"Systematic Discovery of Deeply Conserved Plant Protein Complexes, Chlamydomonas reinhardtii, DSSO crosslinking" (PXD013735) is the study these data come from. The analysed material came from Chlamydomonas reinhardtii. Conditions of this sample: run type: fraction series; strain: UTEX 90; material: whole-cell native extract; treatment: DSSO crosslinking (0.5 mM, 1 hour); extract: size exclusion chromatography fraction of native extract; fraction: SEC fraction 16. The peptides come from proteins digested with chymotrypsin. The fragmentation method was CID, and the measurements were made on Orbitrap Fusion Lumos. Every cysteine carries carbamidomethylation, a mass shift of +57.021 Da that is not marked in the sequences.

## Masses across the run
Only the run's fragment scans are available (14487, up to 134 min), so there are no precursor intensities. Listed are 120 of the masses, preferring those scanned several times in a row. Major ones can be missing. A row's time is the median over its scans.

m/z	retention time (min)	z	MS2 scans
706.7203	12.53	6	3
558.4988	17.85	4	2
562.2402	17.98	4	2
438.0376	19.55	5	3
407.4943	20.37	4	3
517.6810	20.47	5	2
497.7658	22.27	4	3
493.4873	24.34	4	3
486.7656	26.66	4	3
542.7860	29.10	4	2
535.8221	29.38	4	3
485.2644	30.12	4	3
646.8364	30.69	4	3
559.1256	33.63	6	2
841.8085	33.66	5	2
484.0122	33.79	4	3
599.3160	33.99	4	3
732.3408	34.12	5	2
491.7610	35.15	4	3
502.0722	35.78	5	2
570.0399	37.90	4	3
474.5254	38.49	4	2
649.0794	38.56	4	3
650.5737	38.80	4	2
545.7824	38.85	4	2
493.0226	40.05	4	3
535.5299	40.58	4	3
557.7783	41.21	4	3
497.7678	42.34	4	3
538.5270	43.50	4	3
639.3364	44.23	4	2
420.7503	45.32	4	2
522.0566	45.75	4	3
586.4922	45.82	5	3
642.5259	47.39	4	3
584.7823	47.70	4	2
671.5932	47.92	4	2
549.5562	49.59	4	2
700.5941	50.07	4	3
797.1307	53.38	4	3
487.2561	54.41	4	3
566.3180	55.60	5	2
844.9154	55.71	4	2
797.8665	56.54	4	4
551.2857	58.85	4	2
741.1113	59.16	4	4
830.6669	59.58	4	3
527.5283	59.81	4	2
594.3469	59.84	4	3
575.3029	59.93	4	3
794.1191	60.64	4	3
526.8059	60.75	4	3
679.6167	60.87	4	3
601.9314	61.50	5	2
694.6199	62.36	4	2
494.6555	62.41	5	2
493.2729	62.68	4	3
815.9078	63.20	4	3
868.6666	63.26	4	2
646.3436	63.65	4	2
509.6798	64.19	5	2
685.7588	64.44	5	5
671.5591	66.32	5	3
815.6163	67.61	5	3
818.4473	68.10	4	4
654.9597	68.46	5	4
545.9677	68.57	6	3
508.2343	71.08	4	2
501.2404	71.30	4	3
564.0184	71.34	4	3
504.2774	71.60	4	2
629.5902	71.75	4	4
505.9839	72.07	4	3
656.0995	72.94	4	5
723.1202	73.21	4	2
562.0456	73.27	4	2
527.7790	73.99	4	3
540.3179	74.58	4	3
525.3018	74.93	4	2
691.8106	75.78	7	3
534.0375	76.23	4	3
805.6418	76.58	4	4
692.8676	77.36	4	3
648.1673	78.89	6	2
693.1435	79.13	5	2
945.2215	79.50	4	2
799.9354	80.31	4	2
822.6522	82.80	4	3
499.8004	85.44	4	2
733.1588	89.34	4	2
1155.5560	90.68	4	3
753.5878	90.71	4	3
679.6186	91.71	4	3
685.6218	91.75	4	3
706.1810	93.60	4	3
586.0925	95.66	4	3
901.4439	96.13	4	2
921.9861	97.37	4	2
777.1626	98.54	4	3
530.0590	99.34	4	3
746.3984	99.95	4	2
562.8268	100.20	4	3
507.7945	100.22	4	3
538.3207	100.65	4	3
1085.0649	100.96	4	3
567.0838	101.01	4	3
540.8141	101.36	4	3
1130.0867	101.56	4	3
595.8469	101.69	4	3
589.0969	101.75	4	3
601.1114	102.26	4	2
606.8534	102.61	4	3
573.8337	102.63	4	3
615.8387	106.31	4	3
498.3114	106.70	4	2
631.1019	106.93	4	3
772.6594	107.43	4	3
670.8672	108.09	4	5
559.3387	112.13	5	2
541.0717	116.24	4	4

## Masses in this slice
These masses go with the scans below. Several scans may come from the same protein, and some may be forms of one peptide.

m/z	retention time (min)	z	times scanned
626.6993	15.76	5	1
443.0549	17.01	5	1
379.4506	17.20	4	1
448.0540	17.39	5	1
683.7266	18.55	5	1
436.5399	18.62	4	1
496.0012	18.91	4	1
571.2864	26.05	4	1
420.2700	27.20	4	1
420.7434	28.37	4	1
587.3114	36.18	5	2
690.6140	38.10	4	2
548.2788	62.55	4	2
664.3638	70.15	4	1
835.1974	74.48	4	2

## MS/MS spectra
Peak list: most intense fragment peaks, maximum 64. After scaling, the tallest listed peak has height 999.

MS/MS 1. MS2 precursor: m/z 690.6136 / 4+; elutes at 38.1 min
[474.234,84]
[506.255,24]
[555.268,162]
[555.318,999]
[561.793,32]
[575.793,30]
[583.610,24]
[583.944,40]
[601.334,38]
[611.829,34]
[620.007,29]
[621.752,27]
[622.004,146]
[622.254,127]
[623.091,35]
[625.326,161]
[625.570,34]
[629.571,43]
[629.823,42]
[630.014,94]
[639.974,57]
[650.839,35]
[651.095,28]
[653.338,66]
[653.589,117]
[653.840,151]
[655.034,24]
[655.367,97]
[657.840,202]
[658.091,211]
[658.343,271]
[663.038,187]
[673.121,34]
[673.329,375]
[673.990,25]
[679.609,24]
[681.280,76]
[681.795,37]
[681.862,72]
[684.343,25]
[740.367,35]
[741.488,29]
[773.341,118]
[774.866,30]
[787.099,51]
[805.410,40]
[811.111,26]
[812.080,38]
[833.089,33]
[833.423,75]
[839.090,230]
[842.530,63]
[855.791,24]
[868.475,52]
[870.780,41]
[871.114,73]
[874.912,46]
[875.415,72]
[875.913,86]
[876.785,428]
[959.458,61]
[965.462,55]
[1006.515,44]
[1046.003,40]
Fragment ions: 741.488: y7, 842.530: y8 +T, 663.038: y20+++, 773.341: b9, 959.458: b21++, 639.974: b21+++, 805.410: b26+++, 839.090: b27+++ +T, 876.785: b28+++ +I
Leading candidate: SGDAAAGKDAGDKARAM[+15.9949]ATGVTAKPVTIL
Confidence: toss-up, 60%

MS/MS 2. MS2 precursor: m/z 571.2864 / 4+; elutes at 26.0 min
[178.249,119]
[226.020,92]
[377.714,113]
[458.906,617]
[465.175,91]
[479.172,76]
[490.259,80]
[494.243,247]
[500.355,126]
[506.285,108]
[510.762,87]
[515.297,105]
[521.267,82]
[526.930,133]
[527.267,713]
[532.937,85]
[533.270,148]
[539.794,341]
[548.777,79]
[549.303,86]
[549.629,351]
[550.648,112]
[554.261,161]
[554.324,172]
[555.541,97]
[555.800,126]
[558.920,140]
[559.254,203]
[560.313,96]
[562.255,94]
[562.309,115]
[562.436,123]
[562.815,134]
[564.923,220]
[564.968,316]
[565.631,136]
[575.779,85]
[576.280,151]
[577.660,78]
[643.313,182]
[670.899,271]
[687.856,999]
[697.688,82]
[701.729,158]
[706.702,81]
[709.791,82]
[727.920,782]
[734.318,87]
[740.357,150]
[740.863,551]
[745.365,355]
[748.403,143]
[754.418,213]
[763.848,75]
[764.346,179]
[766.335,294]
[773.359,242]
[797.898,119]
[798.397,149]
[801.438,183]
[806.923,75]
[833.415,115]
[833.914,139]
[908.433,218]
Fragment ions: 687.856: y11++, 458.906: y11+++, 797.898: y13++ +GY, 833.415: y14++ +A, 745.365: b7, 908.433: b8 +Y, 494.243: b9-H2O++, 559.254: b10-NH3++, 798.397: y13++ isotope, 833.914: y14++ isotope
Leading candidate: RLM[+15.9949]AEAGYPEESCKRVEKL
Confidence: toss-up, 60%

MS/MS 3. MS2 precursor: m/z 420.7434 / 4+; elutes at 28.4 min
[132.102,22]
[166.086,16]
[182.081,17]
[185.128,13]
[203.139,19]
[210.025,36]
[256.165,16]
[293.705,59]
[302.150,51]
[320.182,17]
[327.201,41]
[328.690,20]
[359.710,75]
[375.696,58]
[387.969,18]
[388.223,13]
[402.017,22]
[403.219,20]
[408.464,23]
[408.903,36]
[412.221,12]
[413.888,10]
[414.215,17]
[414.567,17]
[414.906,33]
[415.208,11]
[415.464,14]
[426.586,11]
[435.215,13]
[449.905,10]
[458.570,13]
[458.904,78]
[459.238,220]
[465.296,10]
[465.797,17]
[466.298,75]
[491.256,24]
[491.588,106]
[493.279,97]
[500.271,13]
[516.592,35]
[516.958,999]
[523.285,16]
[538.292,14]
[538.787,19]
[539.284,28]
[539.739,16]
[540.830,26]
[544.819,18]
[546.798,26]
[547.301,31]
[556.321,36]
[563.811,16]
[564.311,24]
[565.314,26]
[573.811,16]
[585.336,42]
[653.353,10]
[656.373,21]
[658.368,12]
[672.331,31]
Fragment ions: 132.102: y1 +L, 585.336: y5, 656.373: y6 +A, 328.690: y6++, 256.165: b3 +AAL, 516.958: b17+++, 412.221: b10-NH3++, 185.128: internal AL, 327.201: internal ALAA
Leading candidate: AALVRSGGGALAAAERPL
Confidence: long shot, 35%

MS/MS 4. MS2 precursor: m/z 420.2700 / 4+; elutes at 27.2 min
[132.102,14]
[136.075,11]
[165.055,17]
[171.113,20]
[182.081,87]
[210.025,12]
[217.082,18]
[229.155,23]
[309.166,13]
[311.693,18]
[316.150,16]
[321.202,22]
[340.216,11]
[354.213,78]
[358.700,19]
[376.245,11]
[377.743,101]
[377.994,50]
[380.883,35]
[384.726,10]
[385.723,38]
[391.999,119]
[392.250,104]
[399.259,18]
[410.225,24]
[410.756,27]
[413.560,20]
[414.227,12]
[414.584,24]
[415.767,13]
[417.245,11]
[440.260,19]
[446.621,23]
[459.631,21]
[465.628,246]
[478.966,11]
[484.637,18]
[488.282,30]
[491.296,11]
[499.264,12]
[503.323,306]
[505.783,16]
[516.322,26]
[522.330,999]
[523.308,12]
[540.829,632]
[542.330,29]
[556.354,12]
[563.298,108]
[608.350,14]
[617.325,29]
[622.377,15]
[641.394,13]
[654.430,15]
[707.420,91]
Fragment ions: 132.102: y1 +L, 446.621: y11+++, 465.628: y12+++ +G, 377.743: y13++++ +L, 522.330: y14+++ +G, 391.999: y14++++, 171.113: b2 +IG, 516.322: b14+++, 415.767: parent-H2O++++, 377.994: y13++++ isotope, 392.250: y14++++ isotope
Leading candidate: IGLGGKILPRRQTRL
Confidence: likely, 80%

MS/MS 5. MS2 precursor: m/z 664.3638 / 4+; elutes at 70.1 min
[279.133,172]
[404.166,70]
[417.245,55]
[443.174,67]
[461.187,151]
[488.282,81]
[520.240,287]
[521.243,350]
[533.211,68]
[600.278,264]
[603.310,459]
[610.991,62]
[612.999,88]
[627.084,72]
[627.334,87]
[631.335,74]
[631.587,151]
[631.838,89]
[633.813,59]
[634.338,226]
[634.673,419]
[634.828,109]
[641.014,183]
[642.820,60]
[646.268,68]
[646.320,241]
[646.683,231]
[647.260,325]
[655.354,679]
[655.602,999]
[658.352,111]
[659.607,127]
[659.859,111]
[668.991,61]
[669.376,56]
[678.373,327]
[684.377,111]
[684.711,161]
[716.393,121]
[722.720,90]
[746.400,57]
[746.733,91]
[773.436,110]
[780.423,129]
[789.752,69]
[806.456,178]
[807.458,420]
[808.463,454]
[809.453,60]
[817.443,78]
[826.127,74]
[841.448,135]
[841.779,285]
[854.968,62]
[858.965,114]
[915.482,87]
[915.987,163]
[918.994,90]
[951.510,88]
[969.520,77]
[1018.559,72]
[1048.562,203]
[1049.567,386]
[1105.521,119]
Fragment ions: 417.245: y3 +ERL, 488.282: y4 +A, 603.310: y5 +D, 716.393: y6 +I, 817.443: y7 +T, 659.859: y11++, 773.436: b14++, 854.968: b15++ +Y, 918.994: b16++ +Q, 612.999: b16+++, 969.520: b17++ +T, 646.683: b17+++, 684.377: b18+++ +I, 722.720: b19+++ +D, 746.400: b20+++ +A, 841.448: b22+++ +ER, 1048.562: y18-H2O++, 659.607: parent-H2O++++, 684.711: b18+++ isotope, 746.733: b20+++ isotope, 841.779: b22+++ isotope
Leading candidate: ATNRPPFLRPQGPIYQTIDAERL picked at isotope +1
Confidence: very likely, 90%

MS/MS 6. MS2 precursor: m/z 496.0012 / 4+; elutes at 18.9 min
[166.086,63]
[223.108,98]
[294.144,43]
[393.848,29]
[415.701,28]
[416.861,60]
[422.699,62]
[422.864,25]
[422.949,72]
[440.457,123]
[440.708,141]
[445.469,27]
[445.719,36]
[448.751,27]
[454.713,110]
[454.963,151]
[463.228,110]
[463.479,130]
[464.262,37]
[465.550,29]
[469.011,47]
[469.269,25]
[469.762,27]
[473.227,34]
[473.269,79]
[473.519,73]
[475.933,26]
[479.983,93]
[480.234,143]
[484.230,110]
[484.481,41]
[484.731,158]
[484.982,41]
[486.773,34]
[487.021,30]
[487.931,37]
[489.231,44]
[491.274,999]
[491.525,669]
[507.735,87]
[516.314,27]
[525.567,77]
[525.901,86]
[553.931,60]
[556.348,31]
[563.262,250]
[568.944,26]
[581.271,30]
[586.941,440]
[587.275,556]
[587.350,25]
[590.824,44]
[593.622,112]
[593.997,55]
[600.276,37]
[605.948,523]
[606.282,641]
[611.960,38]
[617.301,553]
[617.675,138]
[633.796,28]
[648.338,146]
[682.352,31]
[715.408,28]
Fragment ions: 516.314: y5, 587.350: y6 +A, 715.408: y7 +Q, 633.796: b14++, 422.864: b14+++, 465.550: b15+++ +Q, 489.231: b16+++ +A, 593.622: b19+++ +KNA, 617.301: b20+++ +A
Leading candidate: GHAGARSGGDLESAQAKNAAL
Confidence: very likely, 90%

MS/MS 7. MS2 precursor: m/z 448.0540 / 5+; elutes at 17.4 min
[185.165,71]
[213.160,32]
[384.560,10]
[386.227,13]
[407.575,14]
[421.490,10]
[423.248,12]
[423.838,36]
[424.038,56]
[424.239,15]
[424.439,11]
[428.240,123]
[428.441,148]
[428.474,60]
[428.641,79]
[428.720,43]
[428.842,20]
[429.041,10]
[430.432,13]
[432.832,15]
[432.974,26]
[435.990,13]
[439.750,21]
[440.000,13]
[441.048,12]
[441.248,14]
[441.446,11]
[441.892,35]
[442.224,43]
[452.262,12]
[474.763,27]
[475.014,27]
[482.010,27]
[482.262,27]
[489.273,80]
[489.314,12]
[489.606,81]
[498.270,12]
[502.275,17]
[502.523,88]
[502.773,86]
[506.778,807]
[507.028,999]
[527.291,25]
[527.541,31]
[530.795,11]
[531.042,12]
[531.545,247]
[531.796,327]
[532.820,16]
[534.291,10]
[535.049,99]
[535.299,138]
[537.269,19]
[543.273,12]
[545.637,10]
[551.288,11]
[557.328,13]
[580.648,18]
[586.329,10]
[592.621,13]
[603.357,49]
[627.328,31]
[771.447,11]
Fragment ions: 489.314: y4, 603.357: y5 +N, 771.447: y7 +PA, 386.227: y7++, 580.648: y15+++, 213.160: b2 +LV, 384.560: b10+++, 489.273: b12+++ +WQ, 586.329: y5-NH3, 441.248: y8-H2O++, 534.291: y9-H2O++, 185.165: a2, 489.606: b12+++ isotope
Leading candidate: LVQRPKSARDWQPANKRSV
Confidence: very likely, 90%

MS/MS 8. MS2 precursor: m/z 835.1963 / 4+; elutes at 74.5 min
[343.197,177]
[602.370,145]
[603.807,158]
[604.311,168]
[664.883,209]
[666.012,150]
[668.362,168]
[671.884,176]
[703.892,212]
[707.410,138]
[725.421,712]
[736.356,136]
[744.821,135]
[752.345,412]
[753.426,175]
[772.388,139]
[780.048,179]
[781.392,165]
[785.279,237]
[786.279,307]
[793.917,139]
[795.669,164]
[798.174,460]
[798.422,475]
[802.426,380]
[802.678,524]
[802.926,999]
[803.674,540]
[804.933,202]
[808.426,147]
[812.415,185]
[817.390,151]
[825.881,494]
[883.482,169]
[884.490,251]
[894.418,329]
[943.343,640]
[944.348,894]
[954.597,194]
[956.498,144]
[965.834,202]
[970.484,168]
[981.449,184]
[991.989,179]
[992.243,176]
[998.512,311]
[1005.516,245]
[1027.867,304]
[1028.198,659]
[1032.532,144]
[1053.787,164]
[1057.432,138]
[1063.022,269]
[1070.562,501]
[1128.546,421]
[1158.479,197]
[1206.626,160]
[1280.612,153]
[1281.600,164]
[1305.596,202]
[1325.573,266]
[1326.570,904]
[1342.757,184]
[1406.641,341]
Fragment ions: 1342.757: y12, 671.884: y12++, 804.933: y14++ +EH, 1005.516: y18++, 1063.022: y19++ +D, 1128.546: y20++ +M, 956.498: y26+++, 1027.867: y28+++ +VD, 1070.562: y29+++ +K, 954.597: b9, 664.883: b12++ +KMD, 998.512: b18++, 666.012: b18+++, 965.834: b26+++, 1028.198: y28+++ isotope
Leading candidate: KKVDSVIIAKMDGTENEHPEIEVKGFPTIL
Confidence: very likely, 90%

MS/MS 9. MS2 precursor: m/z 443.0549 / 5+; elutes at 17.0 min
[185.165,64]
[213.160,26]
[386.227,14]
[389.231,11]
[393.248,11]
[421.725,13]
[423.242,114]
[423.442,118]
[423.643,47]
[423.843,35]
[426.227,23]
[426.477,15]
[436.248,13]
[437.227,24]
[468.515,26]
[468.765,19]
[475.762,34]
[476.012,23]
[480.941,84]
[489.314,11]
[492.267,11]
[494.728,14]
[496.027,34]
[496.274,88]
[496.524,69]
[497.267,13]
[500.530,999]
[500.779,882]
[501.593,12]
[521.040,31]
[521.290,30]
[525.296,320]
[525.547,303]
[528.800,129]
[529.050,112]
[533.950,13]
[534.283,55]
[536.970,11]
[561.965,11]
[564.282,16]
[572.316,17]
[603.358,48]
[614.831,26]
Fragment ions: 489.314: y4, 603.358: y5 +N, 386.227: y7++ +PA, 497.267: y13+++, 572.316: y15+++ +PK, 213.160: b2 +LV, 389.231: b10+++, 480.941: b12+++ +FQ, 536.970: b14+++ +PA, 185.165: a2
Leading candidate: LVQRPKTARDFQPANKRSV
Confidence: very likely, 90%

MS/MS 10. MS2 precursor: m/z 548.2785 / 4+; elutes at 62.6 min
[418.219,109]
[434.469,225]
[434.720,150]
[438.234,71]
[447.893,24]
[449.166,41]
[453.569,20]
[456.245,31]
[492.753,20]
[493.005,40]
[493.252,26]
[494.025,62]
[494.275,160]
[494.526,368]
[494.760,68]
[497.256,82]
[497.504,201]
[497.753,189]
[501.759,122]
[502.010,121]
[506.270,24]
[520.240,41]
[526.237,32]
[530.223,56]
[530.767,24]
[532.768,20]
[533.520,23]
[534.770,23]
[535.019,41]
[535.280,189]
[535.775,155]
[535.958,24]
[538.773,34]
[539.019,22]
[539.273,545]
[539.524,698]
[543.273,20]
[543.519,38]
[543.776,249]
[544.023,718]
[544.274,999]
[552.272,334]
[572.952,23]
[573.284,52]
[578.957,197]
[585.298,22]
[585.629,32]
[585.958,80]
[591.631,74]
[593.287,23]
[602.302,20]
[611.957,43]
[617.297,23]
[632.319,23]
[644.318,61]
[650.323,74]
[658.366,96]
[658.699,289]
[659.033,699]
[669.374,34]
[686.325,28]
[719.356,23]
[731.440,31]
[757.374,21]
Fragment ions: 418.219: y3 +GRW, 494.760: y7++, 552.272: y8++ +D, 578.957: y13+++, 617.297: y14+++ +D, 650.323: y15+++ +V, 456.245: b4, 453.569: b11+++, 591.631: b14+++ +WID, 438.234: b4-H2O, 535.280: b9-H2O++, 535.775: b9-NH3++, 593.287: b10-NH3++, 543.776: parent-H2O++++, 544.023: parent-NH3++++, 544.274: parent-NH3++++ isotope
Leading candidate: QIVDGRFRDDRWIDGRW
Confidence: near certain, 99%

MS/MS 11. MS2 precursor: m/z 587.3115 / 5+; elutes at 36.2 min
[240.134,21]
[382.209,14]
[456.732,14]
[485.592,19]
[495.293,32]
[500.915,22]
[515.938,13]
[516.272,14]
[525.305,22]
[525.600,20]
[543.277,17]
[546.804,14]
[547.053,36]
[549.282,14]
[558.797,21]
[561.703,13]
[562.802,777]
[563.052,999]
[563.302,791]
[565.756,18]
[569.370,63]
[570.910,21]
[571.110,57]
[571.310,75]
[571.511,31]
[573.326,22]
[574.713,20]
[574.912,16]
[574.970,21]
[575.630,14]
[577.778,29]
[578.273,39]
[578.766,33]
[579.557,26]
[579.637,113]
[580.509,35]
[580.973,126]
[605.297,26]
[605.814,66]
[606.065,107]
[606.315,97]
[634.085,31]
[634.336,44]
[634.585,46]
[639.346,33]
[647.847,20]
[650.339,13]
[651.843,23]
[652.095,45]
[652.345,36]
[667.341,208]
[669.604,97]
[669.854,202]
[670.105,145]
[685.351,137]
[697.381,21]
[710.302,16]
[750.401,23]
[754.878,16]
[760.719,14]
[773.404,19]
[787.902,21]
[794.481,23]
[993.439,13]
Fragment ions: 652.345: y5, 639.346: y11++, 685.351: b7, 634.336: y5-H2O, 240.134: b2-H2O, 382.209: b4-H2O, 495.293: b5-H2O, 667.341: b7-H2O
Leading candidate: EKAALGDPNM[+15.9949]RSLQKGDVIQLERKGY
Confidence: toss-up, 60%

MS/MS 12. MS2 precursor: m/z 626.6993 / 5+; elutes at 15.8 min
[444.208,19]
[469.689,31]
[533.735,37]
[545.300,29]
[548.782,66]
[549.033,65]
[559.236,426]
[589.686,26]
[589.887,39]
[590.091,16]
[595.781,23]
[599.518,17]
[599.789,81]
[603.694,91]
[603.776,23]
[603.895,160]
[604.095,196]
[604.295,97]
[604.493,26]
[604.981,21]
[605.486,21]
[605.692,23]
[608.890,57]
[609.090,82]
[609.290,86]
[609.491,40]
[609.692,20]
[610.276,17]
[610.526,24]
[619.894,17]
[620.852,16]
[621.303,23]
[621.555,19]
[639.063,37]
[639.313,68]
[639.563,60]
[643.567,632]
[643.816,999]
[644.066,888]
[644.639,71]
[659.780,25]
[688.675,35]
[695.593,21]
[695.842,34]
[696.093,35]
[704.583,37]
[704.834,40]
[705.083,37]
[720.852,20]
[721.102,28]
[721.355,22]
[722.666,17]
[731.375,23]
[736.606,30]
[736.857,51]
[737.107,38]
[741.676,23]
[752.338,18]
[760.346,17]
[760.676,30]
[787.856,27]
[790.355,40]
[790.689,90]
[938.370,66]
Fragment ions: 938.370: y8, 469.689: y8++, 533.735: y9++ +K, 659.780: y11++ +HD, 752.338: y13++ +GK, 787.856: y14++ +A, 644.639: y18+++, 603.694: y28^5, 444.208: b4, 559.236: b5 +D, 599.789: b11++, 688.675: b20+++, 731.375: b21+++ +K, 603.895: y28^5 isotope, 604.095: y28^5 2nd isotope, 604.295: y28^5 3rd isotope
Leading candidate: DAKEDARLSPDAASKAGKHDKPSKCDTCA
Confidence: very likely, 90%

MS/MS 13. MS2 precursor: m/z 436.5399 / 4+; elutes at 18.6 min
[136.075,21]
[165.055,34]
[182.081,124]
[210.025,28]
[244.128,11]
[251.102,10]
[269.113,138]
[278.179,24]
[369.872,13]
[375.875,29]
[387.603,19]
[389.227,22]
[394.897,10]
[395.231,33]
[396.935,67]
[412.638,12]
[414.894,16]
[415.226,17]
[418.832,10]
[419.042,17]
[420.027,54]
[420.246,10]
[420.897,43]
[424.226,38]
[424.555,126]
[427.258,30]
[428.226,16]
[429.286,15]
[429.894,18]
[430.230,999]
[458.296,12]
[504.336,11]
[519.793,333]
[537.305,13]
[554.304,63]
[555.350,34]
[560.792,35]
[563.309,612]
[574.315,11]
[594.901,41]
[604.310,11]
Fragment ions: none
Leading candidate: unassigned

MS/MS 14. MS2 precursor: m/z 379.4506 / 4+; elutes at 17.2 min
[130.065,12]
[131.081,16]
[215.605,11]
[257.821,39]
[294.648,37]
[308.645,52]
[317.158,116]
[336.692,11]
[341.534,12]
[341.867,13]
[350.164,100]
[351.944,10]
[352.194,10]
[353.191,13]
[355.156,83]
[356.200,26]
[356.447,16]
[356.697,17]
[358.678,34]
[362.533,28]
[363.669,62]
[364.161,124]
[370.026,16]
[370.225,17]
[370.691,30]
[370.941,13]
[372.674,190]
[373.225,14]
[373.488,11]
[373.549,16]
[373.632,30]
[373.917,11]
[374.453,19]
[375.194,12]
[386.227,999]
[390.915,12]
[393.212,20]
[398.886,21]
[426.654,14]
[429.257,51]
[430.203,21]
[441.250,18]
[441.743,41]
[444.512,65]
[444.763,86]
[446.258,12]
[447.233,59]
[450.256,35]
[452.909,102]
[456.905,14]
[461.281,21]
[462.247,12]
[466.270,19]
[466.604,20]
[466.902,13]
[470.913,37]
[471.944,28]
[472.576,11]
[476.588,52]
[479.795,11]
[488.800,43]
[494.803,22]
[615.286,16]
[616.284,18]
Fragment ions: 386.227: y7++, 257.821: y7+++, 450.256: y8++ +Q, 362.533: y9+++ +W, 452.909: y11+++ +RD, 476.588: y12+++ +A, 430.203: b4, 215.605: b4++, 616.284: b5 +W, 308.645: b5++, 372.674: b6++ +Q, 441.250: y8-H2O++, 441.743: y8-NH3++, 363.669: b6-H2O++, 364.161: b6-NH3++, 131.081: a2, 375.194: parent-NH3++++
Leading candidate: SARDWQPANKRSV
Confidence: very likely, 90%

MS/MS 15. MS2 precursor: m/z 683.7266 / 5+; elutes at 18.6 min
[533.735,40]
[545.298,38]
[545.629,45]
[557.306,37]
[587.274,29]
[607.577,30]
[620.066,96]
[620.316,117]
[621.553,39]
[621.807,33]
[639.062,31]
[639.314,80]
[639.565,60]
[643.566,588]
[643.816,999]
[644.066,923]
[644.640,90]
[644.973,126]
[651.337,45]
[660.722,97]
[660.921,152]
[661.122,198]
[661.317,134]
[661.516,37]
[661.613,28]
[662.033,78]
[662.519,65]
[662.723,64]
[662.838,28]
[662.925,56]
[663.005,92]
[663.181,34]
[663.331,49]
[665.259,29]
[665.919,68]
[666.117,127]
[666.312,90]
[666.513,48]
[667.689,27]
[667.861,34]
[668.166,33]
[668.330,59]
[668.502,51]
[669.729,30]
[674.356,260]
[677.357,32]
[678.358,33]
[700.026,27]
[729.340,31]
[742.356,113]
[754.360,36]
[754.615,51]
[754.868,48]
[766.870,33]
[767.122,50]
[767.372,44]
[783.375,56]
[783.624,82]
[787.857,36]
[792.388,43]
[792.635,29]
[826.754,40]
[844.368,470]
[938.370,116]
Compared with scan 12, this peptide measures about 285.14 Da heavier. The peaks in common include that scan's y8, y9++, y14++ and y18+++. Moved by the same mass, divided by the ion's charge: scan 12's b4 to 729.340 (b7 here), b5 to 844.368 (b8 here), b11++ to 742.356 (b14++ here), y28^5 to 660.722 (y31^5 here).
Fragment ions: 938.370: y8, 533.735: y9++ +K, 787.857: y14++, 644.640: y18+++, 660.722: y31^5, 729.340: b7, 844.368: b8 +D, 742.356: b14++, 644.973: y18+++ isotope, 660.921: y31^5 isotope, 661.122: y31^5 2nd isotope, 661.317: y31^5 3rd isotope
Leading candidate: DGLDAKEDARLSPDAASKAGKHDKPSKCDTCA
Confidence: toss-up, 60%

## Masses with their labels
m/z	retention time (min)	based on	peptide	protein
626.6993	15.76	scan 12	DAKEDARLSPDAASKAGKHDKPSKCDTCA	Uncharacterized protein (A0A2K3CVL2)
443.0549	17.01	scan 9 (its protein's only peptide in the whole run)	LVQRPKTARDFQPANKRSV	RBCS1 (rests on one peptide)
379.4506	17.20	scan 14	SARDWQPANKRSV	RBCS2
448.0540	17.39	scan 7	LVQRPKSARDWQPANKRSV	RBCS2
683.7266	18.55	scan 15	DGLDAKEDARLSPDAASKAGKHDKPSKCDTCA (uncertain)	Uncharacterized protein (A0A2K3CVL2), if the peptide is right
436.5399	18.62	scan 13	not assigned	-
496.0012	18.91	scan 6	GHAGARSGGDLESAQAKNAAL	ATP citrate synthase (A0A2K3E135)
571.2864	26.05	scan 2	RLM[+15.9949]AEAGYPEESCKRVEKL (uncertain)	Uncharacterized protein (A0A2K3DKY9), if the peptide is right
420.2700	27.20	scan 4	IGLGGKILPRRQTRL (uncertain)	rps18, if the peptide is right
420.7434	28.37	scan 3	AALVRSGGGALAAAERPL (only a guess)	-
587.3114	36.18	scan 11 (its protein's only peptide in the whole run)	EKAALGDPNM[+15.9949]RSLQKGDVIQLERKGY (uncertain)	glutamate--tRNA ligase (A8JF35), if the peptide is right (rests on one peptide)
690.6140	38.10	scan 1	SGDAAAGKDAGDKARAM[+15.9949]ATGVTAKPVTIL (uncertain)	Lhl3, if the peptide is right
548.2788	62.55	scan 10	QIVDGRFRDDRWIDGRW	Lhl3
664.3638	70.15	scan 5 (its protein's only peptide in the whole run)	ATNRPPFLRPQGPIYQTIDAERL picked at isotope +1	Plastid lipid-associated protein/fibrillin conserved domain-containing protein (A0A2K3DY62) (rests on one peptide)
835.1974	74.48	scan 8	KKVDSVIIAKMDGTENEHPEIEVKGFPTIL	PDI

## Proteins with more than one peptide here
- Scans 7 and 14: 2 peptides of Ribulose bisphosphate carboxylase small subunit, chloroplastic 2 (RBCS2, P08475). These scans cover residues 167-185 of its 185 residues.